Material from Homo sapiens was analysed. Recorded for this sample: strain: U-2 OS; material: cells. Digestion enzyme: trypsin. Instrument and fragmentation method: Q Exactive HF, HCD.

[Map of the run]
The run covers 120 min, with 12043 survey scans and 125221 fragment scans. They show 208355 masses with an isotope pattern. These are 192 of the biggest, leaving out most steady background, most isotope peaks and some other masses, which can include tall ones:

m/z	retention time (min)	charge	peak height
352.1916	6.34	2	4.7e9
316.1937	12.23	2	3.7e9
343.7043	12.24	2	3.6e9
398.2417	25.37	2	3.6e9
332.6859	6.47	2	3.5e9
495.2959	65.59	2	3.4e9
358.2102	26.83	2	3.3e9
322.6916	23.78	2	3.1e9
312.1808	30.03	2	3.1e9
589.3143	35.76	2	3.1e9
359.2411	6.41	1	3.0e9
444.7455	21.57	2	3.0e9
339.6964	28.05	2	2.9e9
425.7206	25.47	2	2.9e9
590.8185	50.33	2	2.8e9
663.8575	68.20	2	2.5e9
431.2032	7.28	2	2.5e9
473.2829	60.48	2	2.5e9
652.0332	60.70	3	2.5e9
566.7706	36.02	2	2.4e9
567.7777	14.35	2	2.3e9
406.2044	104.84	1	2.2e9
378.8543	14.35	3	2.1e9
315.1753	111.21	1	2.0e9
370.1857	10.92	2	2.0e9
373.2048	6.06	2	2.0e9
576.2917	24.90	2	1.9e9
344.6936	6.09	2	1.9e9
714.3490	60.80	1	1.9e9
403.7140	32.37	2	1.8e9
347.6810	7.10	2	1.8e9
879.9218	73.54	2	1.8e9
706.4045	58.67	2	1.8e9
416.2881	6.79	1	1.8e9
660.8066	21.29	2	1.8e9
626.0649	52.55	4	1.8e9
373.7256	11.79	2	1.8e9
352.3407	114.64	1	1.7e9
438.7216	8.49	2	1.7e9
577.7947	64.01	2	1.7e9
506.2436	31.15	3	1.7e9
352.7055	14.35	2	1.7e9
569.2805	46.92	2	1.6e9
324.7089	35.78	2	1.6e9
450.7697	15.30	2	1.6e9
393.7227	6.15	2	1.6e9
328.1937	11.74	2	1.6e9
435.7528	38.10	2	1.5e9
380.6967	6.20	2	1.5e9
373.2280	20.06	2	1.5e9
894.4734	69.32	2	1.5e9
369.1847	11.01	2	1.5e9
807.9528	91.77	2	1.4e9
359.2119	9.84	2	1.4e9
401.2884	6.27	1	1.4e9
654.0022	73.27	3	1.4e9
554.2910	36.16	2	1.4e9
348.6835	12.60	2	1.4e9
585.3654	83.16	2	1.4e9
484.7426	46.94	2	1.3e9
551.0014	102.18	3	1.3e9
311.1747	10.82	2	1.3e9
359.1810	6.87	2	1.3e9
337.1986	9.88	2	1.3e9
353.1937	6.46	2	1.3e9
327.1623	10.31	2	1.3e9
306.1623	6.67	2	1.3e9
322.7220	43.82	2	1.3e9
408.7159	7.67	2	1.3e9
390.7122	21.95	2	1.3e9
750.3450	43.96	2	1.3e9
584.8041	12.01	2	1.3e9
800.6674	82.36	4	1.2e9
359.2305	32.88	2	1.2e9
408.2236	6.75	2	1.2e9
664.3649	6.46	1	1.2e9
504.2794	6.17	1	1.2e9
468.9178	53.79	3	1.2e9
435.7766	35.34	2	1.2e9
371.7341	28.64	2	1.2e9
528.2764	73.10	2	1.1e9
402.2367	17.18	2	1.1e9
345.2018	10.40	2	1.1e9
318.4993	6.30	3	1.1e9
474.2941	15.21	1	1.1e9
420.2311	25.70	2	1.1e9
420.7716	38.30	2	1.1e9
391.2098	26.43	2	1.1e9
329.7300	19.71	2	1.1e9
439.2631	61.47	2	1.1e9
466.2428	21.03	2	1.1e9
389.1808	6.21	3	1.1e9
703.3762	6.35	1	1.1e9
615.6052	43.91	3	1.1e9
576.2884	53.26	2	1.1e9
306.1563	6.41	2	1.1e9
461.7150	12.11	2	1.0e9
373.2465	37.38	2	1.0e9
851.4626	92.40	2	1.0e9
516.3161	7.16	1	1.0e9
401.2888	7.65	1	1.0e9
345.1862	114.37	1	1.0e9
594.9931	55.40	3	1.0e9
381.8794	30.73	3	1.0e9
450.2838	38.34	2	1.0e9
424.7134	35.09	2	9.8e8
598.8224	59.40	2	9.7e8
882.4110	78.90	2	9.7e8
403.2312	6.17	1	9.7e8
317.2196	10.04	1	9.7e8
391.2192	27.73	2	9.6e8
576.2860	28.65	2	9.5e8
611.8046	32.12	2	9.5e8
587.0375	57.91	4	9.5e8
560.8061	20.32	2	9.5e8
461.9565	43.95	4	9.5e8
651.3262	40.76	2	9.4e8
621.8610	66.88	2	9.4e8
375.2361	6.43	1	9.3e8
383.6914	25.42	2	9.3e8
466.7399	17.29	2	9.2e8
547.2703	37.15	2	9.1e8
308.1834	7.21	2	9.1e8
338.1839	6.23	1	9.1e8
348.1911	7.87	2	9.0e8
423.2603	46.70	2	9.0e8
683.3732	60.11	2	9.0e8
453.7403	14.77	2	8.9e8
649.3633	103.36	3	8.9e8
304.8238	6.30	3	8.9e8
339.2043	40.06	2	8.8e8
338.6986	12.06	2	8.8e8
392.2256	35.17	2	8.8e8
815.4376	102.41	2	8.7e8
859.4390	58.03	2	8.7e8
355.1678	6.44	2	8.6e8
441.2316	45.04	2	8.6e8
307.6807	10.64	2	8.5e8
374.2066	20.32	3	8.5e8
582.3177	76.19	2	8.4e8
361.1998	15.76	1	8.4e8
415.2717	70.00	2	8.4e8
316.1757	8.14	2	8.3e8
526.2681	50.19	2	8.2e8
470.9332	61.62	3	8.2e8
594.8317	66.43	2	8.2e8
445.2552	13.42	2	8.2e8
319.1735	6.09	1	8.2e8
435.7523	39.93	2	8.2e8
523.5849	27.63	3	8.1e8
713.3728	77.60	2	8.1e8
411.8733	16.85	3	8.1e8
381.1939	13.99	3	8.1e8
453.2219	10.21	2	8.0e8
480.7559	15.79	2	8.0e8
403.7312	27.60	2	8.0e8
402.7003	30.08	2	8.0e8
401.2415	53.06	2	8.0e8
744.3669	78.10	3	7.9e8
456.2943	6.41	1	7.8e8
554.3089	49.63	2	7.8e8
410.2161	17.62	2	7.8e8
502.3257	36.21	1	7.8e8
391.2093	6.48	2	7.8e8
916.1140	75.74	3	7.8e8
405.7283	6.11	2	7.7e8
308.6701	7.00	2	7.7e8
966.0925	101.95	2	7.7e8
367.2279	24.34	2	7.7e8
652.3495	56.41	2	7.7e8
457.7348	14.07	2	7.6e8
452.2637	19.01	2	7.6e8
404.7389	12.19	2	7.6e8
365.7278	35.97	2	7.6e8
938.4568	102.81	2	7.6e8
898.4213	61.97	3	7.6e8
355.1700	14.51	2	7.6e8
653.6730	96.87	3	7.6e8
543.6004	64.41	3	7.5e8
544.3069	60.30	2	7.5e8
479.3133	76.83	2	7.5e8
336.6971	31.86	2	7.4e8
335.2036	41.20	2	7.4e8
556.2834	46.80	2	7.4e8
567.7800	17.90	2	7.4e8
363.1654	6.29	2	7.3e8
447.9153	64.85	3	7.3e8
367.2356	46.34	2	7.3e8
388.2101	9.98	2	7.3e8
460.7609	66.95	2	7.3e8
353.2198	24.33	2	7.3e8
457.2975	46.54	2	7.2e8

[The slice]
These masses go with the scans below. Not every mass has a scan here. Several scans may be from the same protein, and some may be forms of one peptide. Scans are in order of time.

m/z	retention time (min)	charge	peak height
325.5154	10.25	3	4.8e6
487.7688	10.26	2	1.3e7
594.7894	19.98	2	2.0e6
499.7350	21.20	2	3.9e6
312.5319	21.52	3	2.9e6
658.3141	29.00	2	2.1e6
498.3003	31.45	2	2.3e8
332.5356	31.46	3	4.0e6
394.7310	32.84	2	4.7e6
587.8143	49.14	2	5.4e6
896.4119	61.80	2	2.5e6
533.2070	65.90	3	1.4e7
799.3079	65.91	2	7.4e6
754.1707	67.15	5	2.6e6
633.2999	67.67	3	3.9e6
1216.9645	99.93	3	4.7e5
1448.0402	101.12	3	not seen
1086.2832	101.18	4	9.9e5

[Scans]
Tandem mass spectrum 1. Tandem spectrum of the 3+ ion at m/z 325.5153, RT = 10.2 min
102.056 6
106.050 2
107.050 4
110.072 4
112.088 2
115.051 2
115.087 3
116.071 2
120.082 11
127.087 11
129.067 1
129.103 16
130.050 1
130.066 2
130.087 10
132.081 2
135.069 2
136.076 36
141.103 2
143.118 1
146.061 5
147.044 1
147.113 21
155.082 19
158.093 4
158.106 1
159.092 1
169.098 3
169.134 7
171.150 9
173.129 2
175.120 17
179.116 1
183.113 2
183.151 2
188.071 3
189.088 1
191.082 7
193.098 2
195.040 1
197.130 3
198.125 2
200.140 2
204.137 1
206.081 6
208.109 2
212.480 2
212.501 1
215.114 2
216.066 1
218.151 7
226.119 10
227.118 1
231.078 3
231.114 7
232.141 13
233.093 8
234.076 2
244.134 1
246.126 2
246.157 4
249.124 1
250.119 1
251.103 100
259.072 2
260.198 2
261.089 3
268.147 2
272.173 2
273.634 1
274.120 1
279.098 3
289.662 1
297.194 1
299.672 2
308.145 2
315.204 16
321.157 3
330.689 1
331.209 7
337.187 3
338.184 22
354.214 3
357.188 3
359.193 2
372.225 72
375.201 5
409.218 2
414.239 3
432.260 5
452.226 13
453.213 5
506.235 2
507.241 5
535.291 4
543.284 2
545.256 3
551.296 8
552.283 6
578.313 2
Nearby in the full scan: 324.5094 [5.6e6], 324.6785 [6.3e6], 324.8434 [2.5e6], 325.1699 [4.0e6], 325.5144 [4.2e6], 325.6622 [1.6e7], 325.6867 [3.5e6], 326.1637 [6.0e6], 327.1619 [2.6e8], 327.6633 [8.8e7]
Suggested sequence: KVDAETVGR
Probability: 90%
From: Uridine 5'-monophosphate synthase (UMPS, P11172)
Peak assignments:
175.120  y1
232.141  y2
331.209  y3
432.260  y4
414.239  b4
543.284  b5
158.093  y1-NH3
215.114  y2-NH3
315.204  a3
102.056  immonium E
112.088  immonium R-NH3

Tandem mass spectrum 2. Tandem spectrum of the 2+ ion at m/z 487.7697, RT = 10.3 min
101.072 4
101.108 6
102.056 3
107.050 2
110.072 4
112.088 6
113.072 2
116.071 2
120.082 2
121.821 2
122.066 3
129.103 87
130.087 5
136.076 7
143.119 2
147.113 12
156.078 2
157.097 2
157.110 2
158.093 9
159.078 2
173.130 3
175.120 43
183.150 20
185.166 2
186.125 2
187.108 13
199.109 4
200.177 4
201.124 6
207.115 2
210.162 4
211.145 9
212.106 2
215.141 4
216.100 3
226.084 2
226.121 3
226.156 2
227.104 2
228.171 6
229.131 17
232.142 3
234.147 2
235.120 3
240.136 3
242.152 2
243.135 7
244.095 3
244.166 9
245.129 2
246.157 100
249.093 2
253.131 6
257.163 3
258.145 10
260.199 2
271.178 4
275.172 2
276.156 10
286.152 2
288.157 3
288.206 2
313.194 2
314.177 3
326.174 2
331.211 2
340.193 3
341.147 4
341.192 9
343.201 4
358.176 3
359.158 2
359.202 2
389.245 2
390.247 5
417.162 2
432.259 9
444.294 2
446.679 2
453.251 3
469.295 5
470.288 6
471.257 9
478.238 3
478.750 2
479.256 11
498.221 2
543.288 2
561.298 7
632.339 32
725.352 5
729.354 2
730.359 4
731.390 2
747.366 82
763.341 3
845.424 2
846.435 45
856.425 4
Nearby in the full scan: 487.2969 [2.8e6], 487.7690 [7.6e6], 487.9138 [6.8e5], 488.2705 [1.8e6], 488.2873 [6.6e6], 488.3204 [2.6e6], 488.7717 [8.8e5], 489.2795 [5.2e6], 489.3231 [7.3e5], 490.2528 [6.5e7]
Same neutral mass as scan 1, at another charge and at about the same time. Recurring here: that scan's y1, y2, y3 and y4.
Suggested sequence: KVDAETVGR
Probability: 99%
From: Uridine 5'-monophosphate synthase (UMPS, P11172)
Peak assignments:
175.120  y1
232.142  y2
331.211  y3
432.259  y4
561.298  y5
632.339  y6
747.366  y7
846.435  y8
228.171  b2
343.201  b3
157.110  y1-H2O
158.093  y1-NH3
729.354  y7-H2O
210.162  b2-H2O
211.145  b2-NH3
326.174  b3-NH3
199.109  b4-NH3^2
101.108  a1
200.177  a2
479.256  precursor-NH3^2
240.136  TVG-H2O internal
258.145  TVG internal
417.162  DAET internal
102.056  immonium E
112.088  immonium R-NH3

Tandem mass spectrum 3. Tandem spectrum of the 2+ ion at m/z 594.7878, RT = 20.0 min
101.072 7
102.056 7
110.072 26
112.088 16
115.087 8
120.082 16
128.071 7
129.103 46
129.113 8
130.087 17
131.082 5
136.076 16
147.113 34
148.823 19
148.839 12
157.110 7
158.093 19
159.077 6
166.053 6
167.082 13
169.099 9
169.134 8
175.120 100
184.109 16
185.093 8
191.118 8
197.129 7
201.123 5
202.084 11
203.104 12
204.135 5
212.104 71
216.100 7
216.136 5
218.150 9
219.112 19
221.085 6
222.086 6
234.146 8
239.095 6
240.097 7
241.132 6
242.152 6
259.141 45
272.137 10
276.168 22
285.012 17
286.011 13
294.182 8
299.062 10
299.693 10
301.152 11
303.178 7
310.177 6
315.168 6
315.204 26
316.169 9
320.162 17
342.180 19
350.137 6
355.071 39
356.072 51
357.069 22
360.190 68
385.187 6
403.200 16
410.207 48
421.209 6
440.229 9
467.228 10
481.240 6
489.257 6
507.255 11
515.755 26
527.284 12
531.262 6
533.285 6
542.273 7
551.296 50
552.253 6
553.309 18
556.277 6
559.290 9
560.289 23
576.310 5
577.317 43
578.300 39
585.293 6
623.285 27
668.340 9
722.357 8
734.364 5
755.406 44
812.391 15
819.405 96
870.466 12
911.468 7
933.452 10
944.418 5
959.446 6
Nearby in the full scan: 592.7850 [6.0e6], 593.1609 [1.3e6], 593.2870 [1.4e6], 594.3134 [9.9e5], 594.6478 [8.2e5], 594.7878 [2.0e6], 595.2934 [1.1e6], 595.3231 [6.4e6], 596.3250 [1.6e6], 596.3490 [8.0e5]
Suggested sequence: ASPNPVAM(ox)ETR
Probability: 99%
From: Histone deacetylase complex subunit SAP130 (SAP130, Q9H0E3)
Peak assignments:
175.120  y1
276.168  y2
552.253  y4
623.285  y5
722.357  y6
819.405  y7
410.207  y7^2
933.452  y8
515.755  y9^2
159.077  b2
467.228  b5
157.110  y1-H2O
158.093  y1-NH3
259.141  y2-NH3
559.290  y5-CH4SO
755.406  y7-CH4SO
131.082  a2
102.056  immonium E
112.088  immonium R-NH3
129.113  immonium R

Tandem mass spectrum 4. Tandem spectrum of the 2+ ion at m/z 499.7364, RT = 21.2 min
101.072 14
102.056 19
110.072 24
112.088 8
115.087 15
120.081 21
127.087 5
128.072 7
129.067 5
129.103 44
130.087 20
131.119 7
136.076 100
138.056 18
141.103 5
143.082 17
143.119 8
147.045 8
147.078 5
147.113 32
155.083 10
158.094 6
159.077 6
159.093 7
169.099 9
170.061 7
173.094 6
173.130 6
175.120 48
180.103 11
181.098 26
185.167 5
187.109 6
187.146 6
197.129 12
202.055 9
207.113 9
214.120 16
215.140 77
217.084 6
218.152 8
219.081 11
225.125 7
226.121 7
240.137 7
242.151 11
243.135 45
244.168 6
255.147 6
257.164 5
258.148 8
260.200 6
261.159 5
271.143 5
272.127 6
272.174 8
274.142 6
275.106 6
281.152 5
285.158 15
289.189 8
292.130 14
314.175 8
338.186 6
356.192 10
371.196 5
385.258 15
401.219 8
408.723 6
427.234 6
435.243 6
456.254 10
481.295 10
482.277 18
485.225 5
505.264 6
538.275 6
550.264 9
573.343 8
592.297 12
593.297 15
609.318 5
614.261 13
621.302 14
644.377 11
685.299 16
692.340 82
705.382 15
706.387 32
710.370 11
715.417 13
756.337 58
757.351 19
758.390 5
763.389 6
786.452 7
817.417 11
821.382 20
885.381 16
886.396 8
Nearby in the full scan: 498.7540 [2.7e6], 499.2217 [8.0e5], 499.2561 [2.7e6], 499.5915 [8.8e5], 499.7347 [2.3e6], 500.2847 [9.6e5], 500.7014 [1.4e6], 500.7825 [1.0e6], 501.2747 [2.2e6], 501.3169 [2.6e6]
Suggested sequence: LEAAEM(ox)YR
Probability: 99%
From: Uridine 5'-monophosphate synthase (UMPS, P11172)
Peak assignments:
175.120  y1
338.186  y2
485.225  y3
614.261  y4
685.299  y5
756.337  y6
885.381  y7
243.135  b2
314.175  b3
158.094  y1-NH3
550.264  y4-CH4SO
621.302  y5-CH4SO
692.340  y6-CH4SO
821.382  y7-CH4SO
225.125  b2-H2O
215.140  a2
272.127  EAA internal
102.056  immonium E
112.088  immonium R-NH3
136.076  immonium Y

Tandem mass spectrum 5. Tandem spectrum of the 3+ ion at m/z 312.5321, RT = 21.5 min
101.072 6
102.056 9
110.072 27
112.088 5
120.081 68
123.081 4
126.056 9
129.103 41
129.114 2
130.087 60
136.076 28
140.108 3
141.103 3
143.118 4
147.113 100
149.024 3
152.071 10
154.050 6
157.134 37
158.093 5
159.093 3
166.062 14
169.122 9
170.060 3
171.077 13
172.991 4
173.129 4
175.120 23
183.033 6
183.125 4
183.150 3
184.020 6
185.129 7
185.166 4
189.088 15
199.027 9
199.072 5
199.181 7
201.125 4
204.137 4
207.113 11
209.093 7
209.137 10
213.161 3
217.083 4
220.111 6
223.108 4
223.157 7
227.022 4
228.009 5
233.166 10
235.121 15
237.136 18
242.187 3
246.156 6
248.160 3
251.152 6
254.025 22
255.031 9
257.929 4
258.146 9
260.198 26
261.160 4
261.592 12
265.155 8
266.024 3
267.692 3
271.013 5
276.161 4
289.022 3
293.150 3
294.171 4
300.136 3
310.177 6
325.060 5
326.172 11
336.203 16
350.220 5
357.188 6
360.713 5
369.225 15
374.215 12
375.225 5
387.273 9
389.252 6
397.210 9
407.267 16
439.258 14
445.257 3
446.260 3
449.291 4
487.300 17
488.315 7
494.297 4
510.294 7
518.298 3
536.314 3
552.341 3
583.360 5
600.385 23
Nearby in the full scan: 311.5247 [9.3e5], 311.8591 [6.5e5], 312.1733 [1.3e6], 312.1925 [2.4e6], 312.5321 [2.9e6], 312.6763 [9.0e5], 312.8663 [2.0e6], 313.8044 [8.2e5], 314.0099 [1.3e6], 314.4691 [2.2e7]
Suggested sequence: VVHIIQAR
Probability: 99%
From: Bromodomain-containing protein 2 (BRD2, P25440)
Peak assignments:
175.120  y1
246.156  y2
374.215  y3
487.300  y4
600.385  y5
369.225  y6^2
336.203  b3
449.291  b4
158.093  y1-NH3
357.188  y3-NH3
583.360  y5-NH3
360.713  y6-NH3^2
101.072  immonium Q
110.072  immonium H
112.088  immonium R-NH3
129.114  immonium R

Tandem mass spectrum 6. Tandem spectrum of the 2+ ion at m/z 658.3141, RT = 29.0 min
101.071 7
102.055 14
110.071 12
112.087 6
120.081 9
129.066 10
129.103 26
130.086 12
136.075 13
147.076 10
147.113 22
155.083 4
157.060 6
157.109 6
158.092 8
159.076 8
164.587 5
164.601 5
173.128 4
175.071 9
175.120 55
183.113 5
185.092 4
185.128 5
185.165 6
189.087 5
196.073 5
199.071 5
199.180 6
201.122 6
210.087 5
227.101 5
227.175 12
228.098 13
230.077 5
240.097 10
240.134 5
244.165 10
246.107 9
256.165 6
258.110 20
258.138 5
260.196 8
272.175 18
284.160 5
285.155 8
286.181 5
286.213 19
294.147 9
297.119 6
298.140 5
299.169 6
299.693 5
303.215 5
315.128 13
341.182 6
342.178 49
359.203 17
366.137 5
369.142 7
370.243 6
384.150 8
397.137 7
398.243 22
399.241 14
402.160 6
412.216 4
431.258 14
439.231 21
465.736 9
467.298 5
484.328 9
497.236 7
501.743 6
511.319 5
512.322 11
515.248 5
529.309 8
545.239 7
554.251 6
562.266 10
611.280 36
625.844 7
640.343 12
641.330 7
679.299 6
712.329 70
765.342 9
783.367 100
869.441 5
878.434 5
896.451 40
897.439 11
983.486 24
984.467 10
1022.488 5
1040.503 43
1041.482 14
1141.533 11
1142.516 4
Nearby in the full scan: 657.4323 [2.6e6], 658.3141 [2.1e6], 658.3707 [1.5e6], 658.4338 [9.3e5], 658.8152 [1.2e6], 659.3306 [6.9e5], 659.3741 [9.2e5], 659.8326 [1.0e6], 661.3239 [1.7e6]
Suggested sequence: SSTGSLATGDYTR
Probability: 99%
From: Uridine 5'-monophosphate synthase (UMPS, P11172)
Peak assignments:
175.120  y1
439.231  y3
611.280  y5
712.329  y6
783.367  y7
896.451  y8
983.486  y9
1040.503  y10
175.071  b2
157.109  y1-H2O
158.092  y1-NH3
878.434  y8-H2O
1022.488  y10-H2O
157.060  b2-H2O
258.110  b3-H2O
315.128  b4-H2O
402.160  b5-H2O
515.248  b6-H2O
147.076  a2
159.076  TG internal
173.128  SL-CO internal
183.113  SL-H2O internal
185.128  LA internal
189.087  ST internal
201.122  SL internal
228.098  STG-H2O internal
246.107  STG internal
112.087  immonium R-NH3
136.075  immonium Y

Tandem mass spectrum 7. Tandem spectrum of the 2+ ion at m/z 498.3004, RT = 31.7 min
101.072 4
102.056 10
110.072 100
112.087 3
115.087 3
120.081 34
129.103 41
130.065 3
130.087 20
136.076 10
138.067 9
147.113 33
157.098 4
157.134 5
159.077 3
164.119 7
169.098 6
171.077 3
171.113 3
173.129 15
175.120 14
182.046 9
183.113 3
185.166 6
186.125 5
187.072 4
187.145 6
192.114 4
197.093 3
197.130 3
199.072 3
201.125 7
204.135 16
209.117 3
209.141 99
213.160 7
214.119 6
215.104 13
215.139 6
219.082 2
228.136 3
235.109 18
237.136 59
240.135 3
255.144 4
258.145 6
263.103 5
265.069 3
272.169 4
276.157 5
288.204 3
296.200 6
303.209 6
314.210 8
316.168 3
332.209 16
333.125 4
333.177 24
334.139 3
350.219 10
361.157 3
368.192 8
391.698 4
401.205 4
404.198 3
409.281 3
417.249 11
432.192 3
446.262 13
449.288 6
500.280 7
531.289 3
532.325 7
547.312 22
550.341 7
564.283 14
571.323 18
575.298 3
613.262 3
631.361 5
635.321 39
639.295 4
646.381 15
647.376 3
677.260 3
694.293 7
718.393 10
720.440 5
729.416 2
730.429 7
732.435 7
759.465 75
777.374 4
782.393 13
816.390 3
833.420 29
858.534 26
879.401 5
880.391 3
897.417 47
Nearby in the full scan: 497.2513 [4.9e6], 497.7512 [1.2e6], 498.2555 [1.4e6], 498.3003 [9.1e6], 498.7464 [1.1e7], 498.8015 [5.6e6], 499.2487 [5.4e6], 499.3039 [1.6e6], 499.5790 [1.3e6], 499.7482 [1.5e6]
Suggested sequence: HVLVTLGEK
Probability: 99%
From: Myosin light polypeptide 6 (MYL6, P60660)
Peak assignments:
147.113  y1
276.157  y2
333.177  y3
446.262  y4
547.312  y5
646.381  y6
759.465  y7
858.534  y8
237.136  b2
350.219  b3
449.288  b4
550.341  b5
332.209  b6^2
720.440  b7
129.103  y1-H2O
130.087  y1-NH3
258.145  y2-H2O
532.325  b5-H2O
209.141  a2
159.077  GE-CO internal
171.113  LG internal
173.129  VT-CO internal
183.113  VT-H2O internal
185.166  VL-CO internal
187.072  GE internal
187.145  TL-CO internal
197.130  TL-H2O internal
201.125  VT internal
213.160  VL internal
215.139  TL internal
296.200  LVT-H2O internal
314.210  LVT internal
401.205  TLGE internal
102.056  immonium E
110.072  immonium H
Likely co-fragmented peptide: VNFAM(ox)NVGK (2+), giving y2 204.135, b2 214.119, y4 417.249, y5 564.283, y6 635.321, y7 782.393

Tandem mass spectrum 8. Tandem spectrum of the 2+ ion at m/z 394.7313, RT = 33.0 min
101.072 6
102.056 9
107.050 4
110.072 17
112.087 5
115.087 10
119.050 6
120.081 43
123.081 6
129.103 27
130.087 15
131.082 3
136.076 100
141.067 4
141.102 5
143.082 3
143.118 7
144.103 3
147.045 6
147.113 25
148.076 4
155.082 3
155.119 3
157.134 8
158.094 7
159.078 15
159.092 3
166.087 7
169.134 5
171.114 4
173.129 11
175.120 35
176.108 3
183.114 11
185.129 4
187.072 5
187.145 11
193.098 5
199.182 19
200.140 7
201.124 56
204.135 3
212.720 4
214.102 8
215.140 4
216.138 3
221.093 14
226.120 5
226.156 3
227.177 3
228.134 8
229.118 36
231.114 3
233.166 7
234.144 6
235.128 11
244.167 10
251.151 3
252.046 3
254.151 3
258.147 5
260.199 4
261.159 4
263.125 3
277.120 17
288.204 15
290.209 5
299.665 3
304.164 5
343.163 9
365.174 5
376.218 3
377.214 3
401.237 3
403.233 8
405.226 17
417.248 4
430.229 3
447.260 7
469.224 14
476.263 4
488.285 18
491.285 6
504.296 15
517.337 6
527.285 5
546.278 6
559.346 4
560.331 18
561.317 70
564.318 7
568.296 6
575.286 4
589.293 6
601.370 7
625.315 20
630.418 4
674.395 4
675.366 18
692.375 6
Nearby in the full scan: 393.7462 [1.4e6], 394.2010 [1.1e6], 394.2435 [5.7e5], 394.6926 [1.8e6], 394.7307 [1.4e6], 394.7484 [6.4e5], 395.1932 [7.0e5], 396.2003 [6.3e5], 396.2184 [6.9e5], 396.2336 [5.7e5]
Suggested sequence: LDINVSK
Probability: 90%
Other contenders: IDISNVK (confidence 5%)
The evidence is split between these peptides.
From: DNA primase small subunit (PRIM1, P49642)
Peak assignments under the best match:
147.113  y1
234.144  y2
447.260  y4
560.331  y5
675.366  y6
229.118  b2
129.103  y1-H2O
130.087  y1-NH3
216.138  y2-H2O
430.229  y4-NH3
625.315  b6-NH3
201.124  a2

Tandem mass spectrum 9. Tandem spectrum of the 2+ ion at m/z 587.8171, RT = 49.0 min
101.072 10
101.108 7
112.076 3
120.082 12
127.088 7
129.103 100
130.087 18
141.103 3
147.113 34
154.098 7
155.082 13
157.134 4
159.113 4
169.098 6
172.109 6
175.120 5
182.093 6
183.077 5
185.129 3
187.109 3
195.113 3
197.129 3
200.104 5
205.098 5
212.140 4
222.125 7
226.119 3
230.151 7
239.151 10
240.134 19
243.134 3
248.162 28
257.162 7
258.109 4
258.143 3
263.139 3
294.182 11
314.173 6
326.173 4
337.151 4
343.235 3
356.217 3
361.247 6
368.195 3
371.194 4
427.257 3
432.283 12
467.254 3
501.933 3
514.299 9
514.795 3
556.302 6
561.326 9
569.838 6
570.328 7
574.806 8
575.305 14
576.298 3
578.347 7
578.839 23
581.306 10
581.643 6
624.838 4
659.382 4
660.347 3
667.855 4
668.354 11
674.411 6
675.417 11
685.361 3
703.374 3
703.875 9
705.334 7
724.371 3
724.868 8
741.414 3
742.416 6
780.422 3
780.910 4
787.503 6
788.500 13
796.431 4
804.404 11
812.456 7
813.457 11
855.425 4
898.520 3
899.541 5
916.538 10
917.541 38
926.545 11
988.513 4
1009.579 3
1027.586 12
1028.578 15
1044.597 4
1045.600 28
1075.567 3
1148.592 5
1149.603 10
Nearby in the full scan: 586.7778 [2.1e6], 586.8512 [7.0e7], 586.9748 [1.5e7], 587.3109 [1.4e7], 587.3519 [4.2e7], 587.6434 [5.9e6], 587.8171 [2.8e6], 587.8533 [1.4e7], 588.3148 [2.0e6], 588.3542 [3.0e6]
Suggested sequence: VSAIVEQSWR
Probability: 85%
From: Ubiquitin-conjugating enzyme E2 A (UBE2A, P49459)
Peak assignments:
175.120  y1
576.298  y4
705.334  y5
804.404  y6
988.513  y8
1075.567  y9
187.109  b2
258.143  b3
169.098  b2-H2O
240.134  b3-H2O
796.431  b8-H2O
159.113  a2
230.151  a3
101.072  immonium Q

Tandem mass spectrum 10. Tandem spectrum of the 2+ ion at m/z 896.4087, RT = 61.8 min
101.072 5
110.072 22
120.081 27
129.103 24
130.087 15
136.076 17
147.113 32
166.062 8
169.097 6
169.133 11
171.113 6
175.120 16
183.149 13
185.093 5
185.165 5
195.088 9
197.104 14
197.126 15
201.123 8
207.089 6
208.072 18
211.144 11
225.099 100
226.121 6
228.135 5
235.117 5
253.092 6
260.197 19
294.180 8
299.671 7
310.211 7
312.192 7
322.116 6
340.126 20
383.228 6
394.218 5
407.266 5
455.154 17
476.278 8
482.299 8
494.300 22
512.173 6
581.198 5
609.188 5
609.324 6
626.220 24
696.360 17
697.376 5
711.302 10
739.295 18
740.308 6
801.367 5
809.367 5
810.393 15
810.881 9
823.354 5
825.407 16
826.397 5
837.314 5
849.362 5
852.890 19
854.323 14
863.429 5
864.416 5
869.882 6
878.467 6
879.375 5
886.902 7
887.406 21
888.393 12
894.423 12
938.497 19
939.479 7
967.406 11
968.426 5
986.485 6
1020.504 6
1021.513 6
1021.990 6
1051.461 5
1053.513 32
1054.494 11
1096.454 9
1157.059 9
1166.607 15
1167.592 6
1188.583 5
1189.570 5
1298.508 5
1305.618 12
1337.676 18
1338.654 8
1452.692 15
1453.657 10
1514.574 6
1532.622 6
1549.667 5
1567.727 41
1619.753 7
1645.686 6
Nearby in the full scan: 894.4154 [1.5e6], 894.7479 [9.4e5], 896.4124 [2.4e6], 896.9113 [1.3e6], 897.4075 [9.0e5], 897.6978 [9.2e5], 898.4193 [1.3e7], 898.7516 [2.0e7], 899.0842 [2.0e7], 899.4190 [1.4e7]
Suggested sequence: SHDDGNIDLESDSFLK
Probability: 99%
From: Protein SON (SON, P18583)
Peak assignments:
147.113  y1
260.197  y2
407.266  y3
494.300  y4
609.324  y5
696.360  y6
825.407  y7
938.497  y8
1053.513  y9
1166.607  y10
1337.676  y12
1452.692  y13
1567.727  y14
852.890  y15^2
225.099  b2
340.126  b3
455.154  b4
512.173  b5
626.220  b6
739.295  b7
854.323  b8
967.406  b9
1096.454  b10
1298.508  b12
1532.622  b14
1645.686  b15
823.354  b15^2
129.103  y1-H2O
130.087  y1-NH3
207.089  b2-H2O
322.116  b3-H2O
609.188  b6-NH3
837.314  b8-NH3
197.104  a2
887.406  precursor-H2O^2
228.135  NI internal
253.092  HD internal
110.072  immonium H
120.081  immonium F

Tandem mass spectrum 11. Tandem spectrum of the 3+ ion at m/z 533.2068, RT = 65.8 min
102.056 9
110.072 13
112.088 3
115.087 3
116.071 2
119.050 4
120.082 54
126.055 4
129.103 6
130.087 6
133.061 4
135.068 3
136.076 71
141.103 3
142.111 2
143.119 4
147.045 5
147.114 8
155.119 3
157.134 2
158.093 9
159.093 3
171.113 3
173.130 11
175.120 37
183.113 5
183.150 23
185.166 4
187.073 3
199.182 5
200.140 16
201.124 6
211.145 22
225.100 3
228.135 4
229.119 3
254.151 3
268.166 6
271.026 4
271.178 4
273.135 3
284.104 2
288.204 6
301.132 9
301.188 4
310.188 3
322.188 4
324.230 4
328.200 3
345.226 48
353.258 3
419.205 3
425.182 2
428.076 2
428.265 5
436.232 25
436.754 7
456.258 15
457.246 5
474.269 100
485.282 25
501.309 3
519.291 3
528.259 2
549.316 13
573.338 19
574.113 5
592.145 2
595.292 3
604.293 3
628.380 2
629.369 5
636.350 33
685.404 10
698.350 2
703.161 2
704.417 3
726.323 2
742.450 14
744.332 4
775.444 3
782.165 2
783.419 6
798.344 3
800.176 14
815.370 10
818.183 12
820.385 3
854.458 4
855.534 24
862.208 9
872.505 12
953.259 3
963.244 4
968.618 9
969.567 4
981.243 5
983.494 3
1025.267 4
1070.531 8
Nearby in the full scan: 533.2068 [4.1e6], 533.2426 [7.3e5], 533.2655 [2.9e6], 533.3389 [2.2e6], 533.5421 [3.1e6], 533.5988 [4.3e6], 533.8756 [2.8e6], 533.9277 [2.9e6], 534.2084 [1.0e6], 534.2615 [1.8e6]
Suggested sequence: DQGTYEDYVEGLR + an iron(III) ion in place of three protons (+52.911 Da) (site open)
Probability: 90%
From: Myosin light polypeptide 6 (MYL6, P60660)
Peak assignments:
175.120  y1
288.204  y2
345.226  y3
474.269  y4
573.338  y5
862.208  b7
1025.267  b8
158.093  y1-NH3
271.178  y2-NH3
328.200  y3-NH3
456.258  y4-H2O
457.246  y4-NH3
102.056  immonium E
112.088  immonium R-NH3
136.076  immonium Y

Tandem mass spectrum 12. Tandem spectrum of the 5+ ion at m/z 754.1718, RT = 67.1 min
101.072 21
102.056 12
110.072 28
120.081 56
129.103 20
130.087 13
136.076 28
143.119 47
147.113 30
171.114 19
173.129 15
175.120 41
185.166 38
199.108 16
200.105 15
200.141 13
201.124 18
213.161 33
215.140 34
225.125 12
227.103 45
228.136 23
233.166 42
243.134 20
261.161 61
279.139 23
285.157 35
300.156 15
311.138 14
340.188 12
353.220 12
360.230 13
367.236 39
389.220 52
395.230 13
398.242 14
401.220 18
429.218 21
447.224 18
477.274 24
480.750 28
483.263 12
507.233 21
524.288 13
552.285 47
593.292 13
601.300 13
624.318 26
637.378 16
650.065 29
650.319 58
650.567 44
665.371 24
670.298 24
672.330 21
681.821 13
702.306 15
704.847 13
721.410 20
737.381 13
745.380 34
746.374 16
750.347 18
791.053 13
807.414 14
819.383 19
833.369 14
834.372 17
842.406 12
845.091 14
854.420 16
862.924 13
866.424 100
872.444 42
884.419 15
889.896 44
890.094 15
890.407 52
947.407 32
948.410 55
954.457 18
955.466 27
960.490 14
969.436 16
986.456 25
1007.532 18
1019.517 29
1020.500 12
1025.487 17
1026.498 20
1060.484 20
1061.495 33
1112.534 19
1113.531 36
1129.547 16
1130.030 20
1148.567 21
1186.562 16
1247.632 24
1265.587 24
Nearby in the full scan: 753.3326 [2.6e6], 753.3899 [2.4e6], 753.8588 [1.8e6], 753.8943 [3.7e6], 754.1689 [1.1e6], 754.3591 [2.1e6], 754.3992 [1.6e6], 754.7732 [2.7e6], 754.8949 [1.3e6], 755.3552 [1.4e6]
Suggested sequence: GINLSSGDQNLAPEIGM(ox)QEIALHSGEEPHAEEHLK
Probability: 90%
From: Protein SON (SON, P18583)
Peak assignments:
147.113  y1
960.490  y8
480.750  y8^2
681.821  y12^2
750.347  y13^2
842.406  y15^2
791.053  y21^3
866.424  y23^3
890.094  y24^3
171.114  b2
285.157  b3
398.242  b4
986.456  b10
129.103  y1-H2O
130.087  y1-NH3
969.436  b10-NH3
143.119  a2
101.072  immonium Q
102.056  immonium E
110.072  immonium H
Likely co-fragmented peptide: EIGFINYYGM(ox)QR (2+), giving y1 175.120, b2 243.134, b3 300.156, b4 447.224, y4 507.233, y5 670.298, y6 833.369, y7 947.407

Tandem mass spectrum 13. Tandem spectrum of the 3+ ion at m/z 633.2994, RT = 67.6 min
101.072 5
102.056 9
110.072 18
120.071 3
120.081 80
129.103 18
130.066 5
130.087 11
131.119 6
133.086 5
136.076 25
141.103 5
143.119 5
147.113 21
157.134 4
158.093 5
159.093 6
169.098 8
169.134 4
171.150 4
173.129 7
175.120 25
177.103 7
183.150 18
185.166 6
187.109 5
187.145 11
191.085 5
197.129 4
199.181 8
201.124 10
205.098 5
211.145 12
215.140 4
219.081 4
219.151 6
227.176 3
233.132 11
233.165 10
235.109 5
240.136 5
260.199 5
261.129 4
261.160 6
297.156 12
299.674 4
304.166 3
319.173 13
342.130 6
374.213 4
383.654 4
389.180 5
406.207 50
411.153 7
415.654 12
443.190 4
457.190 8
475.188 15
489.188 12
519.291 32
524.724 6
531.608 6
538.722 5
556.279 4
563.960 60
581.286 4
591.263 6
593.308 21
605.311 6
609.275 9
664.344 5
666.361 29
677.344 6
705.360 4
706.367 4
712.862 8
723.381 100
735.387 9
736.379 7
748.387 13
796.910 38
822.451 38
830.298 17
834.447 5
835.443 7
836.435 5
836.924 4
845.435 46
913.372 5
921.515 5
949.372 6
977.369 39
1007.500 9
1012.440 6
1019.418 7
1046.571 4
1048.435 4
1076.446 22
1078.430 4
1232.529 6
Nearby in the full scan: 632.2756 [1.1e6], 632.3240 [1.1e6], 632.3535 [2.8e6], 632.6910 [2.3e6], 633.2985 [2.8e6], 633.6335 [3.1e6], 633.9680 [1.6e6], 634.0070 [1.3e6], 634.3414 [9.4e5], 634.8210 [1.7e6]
Suggested sequence: M(ox)AEEHSEFVVGFISGSR
Probability: 99%
From: Uridine 5'-monophosphate synthase (UMPS, P11172)
Peak assignments:
175.120  y1
319.173  y3
406.207  y4
519.291  y5
666.361  y6
723.381  y7
822.451  y8
921.515  y9
219.081  b2
830.298  b7
415.654  b7^2
977.369  b8
489.188  b8^2
1076.446  b9
538.722  b9^2
1232.529  b11
158.093  y1-NH3
389.180  y4-NH3
342.130  b6-H2O^2
913.372  b8-CH4SO
1012.440  b9-CH4SO
191.085  a2
949.372  a8
173.129  IS-CO internal
177.103  GF-CO internal
201.124  IS internal
205.098  GF internal
233.165  FI-CO internal
261.160  FI internal
304.166  VGF internal
102.056  immonium E
110.072  immonium H
120.081  immonium F

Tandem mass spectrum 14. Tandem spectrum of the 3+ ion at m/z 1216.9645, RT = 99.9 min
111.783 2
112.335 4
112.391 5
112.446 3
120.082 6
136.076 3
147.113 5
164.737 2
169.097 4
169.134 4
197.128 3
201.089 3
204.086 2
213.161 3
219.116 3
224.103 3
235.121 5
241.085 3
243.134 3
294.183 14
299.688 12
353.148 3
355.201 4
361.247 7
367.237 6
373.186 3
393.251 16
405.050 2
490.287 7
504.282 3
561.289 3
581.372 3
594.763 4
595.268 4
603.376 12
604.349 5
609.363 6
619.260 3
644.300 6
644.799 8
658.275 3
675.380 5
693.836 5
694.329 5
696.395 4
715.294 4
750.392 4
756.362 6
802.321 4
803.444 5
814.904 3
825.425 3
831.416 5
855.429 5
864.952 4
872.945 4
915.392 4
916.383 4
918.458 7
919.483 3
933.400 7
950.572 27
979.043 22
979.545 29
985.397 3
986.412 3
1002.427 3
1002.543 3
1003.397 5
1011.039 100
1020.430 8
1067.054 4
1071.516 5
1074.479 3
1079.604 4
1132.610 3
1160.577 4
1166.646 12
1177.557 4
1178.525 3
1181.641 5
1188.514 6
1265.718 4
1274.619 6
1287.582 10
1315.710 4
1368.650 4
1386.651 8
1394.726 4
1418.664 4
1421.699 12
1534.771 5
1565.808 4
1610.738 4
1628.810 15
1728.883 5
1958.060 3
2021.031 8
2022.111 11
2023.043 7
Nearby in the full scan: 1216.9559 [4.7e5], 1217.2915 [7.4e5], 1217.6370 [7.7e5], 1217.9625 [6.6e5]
Suggested sequence: AFGPSETNESPAVVLEPPVVSM(ox)EVSEPHILETLK
Probability: 99%
From: Protein SON (SON, P18583)
Peak assignments:
147.113  y1
361.247  y3
490.287  y4
603.376  y5
950.572  y8
1079.604  y9
1166.646  y10
1265.718  y11
814.904  y14^2
1011.039  y18^2
1181.641  y21^2
219.116  b2
373.186  b4
933.400  b9
1020.430  b10
1188.514  b12
1287.582  b13
1386.651  b14
1628.810  b16
2021.031  b20
855.429  y15-H2O^2
979.043  y18-CH4SO^2
1067.054  y19-NH3^2
915.392  b9-H2O
916.383  b9-NH3
1002.427  b10-H2O
1003.397  b10-NH3
1368.650  b14-H2O
169.097  PA internal
169.134  PV-CO internal
197.128  PV internal
213.161  VL internal
235.121  PH internal
243.134  LE internal
294.183  PPV internal
355.201  SPAV internal
367.237  PAVV internal
393.251  PPVV internal
609.363  PAVVLE internal
658.275  PSETNE internal
120.082  immonium F
979.545  y18-CH4SO^2 iso1

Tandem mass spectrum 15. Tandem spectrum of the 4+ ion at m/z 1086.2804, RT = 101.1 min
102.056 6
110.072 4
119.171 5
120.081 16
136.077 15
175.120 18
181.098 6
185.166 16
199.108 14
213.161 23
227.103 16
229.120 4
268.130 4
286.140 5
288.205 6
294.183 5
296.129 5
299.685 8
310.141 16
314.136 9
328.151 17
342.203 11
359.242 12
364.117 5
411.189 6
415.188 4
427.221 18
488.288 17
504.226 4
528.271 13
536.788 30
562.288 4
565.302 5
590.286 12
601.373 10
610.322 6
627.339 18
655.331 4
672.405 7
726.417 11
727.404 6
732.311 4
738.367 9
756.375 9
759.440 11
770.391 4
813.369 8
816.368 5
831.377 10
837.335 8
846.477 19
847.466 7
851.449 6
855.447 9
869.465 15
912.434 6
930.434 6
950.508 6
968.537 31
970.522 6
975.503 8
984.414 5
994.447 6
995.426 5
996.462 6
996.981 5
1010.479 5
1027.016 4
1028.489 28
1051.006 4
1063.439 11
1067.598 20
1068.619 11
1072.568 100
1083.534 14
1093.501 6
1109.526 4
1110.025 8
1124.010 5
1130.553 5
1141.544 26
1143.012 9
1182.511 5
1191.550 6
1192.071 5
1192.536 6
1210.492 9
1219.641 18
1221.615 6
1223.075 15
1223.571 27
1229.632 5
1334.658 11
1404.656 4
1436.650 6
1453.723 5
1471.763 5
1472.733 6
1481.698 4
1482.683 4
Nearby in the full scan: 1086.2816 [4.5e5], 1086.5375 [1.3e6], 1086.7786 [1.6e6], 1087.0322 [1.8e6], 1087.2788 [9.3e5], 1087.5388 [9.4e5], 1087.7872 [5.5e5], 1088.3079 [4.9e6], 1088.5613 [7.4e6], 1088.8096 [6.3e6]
Suggested sequence: VLEPSETLVVSSETPTEVYPEPSTSTTM(ox)DFPESSAIEALR
Probability: 99%
From: Protein SON (SON, P18583)
Peak assignments:
175.120  y1
288.205  y2
359.242  y3
488.288  y4
601.373  y5
672.405  y6
759.440  y7
846.477  y8
975.503  y9
1072.568  y10
536.788  y10^2
1219.641  y11
610.322  y11^2
1334.658  y12
1481.698  y13
1028.489  y19^2
1141.544  y21^2
1223.075  y22^2
213.161  b2
342.203  b3
655.331  b6
756.375  b7
869.465  b8
968.537  b9
1067.598  b10
1471.763  b14
528.271  y10-NH3^2
738.367  b7-H2O
851.449  b8-H2O
950.508  b9-H2O
185.166  a2
627.339  a6
181.098  TP-H2O internal
199.108  TP internal
227.103  EP internal
229.120  EV internal
268.130  PST-H2O internal
286.140  PST internal
310.141  ETP-H2O internal
314.136  EPS internal
328.151  ETP internal
364.117  TM(ox)D internal
411.189  PEPS internal
427.221  LEPS internal
590.286  PTEVY internal
102.056  immonium E
120.081  immonium F
136.077  immonium Y
1223.571  y22^2 iso1

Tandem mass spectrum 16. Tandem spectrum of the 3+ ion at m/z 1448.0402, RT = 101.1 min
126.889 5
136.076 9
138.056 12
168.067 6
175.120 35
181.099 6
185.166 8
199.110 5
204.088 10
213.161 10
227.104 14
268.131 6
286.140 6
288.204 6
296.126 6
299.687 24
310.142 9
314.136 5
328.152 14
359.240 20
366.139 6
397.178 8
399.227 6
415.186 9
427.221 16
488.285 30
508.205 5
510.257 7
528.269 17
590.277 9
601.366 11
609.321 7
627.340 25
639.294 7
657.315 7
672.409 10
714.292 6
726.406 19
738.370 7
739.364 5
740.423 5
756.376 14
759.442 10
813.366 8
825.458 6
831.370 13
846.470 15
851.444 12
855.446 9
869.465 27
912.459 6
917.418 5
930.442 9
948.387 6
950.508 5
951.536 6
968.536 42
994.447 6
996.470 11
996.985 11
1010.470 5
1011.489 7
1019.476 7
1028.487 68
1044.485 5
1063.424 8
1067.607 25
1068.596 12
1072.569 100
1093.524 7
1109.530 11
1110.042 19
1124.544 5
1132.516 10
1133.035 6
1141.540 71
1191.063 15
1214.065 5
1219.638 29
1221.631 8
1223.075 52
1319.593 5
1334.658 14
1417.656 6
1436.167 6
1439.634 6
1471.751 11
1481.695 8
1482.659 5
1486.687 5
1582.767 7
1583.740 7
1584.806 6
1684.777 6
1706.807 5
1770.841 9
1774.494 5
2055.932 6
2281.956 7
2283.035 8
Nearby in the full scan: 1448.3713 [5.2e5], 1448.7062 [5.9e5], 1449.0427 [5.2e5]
Same neutral mass as scan 15, in a different charge state and at about the same time. The peaks in common include that scan's y8, y10, y11, y12, y13, y19^2, y21^2 and y22^2.
Suggested sequence: VLEPSETLVVSSETPTEVYPEPSTSTTM(ox)DFPESSAIEALR
Probability: 98%
From: Protein SON (SON, P18583)
Peak assignments:
175.120  y1
288.204  y2
359.240  y3
488.285  y4
601.366  y5
672.409  y6
759.442  y7
846.470  y8
1072.569  y10
1219.638  y11
1334.658  y12
1481.695  y13
1582.767  y14
1770.841  y16
2055.932  y19
1028.487  y19^2
1141.540  y21^2
1223.075  y22^2
1436.167  y26^2
1486.687  y27^2
213.161  b2
756.376  b7
869.465  b8
968.536  b9
1067.607  b10
1471.751  b14
528.269  y10-NH3^2
1019.476  y19-H2O^2
1109.530  y21-CH4SO^2
1132.516  y21-H2O^2
1133.035  y21-NH3^2
1191.063  y22-CH4SO^2
1214.065  y22-H2O^2
738.370  b7-H2O
851.444  b8-H2O
950.508  b9-H2O
185.166  a2
181.099  TP-H2O internal
199.110  TP internal
227.104  EP internal
268.131  PST-H2O internal
286.140  PST internal
296.126  EPS-H2O internal
310.142  ETP-H2O internal
314.136  EPS internal
328.152  ETP internal
415.186  PSET internal
427.221  LEPS internal
627.340  PSETLV internal
136.076  immonium Y
1110.042  y21-CH4SO^2 iso1

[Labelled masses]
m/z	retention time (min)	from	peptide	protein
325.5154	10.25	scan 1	KVDAETVGR	UMPS
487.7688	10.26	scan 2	KVDAETVGR	UMPS
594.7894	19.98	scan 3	ASPNPVAM(ox)ETR	SAP130
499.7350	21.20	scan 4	LEAAEM(ox)YR	UMPS
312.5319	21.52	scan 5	VVHIIQAR	BRD2
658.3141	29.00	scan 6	SSTGSLATGDYTR	UMPS
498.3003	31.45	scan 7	HVLVTLGEK	MYL6
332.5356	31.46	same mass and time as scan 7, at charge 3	HVLVTLGEK	MYL6
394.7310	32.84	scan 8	LDINVSK	PRIM1
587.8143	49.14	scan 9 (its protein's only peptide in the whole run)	VSAIVEQSWR	UBE2A (rests on one peptide)
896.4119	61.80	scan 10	SHDDGNIDLESDSFLK	SON
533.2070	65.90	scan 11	DQGTYEDYVEGLR plus an iron(III) ion in place of three protons (+52.911 Da), site not determined	MYL6
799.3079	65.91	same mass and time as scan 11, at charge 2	DQGTYEDYVEGLR with an iron(III) ion in place of three protons (+52.911 Da); the site is not settled	MYL6
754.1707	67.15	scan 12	GINLSSGDQNLAPEIGM(ox)QEIALHSGEEPHAEEHLK	SON
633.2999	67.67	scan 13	M(ox)AEEHSEFVVGFISGSR	UMPS
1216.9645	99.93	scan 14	AFGPSETNESPAVVLEPPVVSM(ox)EVSEPHILETLK	SON
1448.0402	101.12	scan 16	VLEPSETLVVSSETPTEVYPEPSTSTTM(ox)DFPESSAIEALR	SON
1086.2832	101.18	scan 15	VLEPSETLVVSSETPTEVYPEPSTSTTM(ox)DFPESSAIEALR	SON

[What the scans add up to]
- Scans 1, 2, 4, 6 and 13: 4 peptides of Uridine 5'-monophosphate synthase (UMPS, P11172). These scans cover residues 188-196, 372-384, 389-405 and 460-467 of its 480 residues.
- Scans 7 and 11: 2 peptides of Myosin light polypeptide 6 (MYL6, P60660). These scans cover residues 82-94 and 111-119 of its 151 residues.
- Scans 10, 12, 14, 15 and 16: 4 peptides of Protein SON (SON, P18583). These scans cover residues 142-157, 173-206, 299-338 and 1486-1520 of its 2426 residues.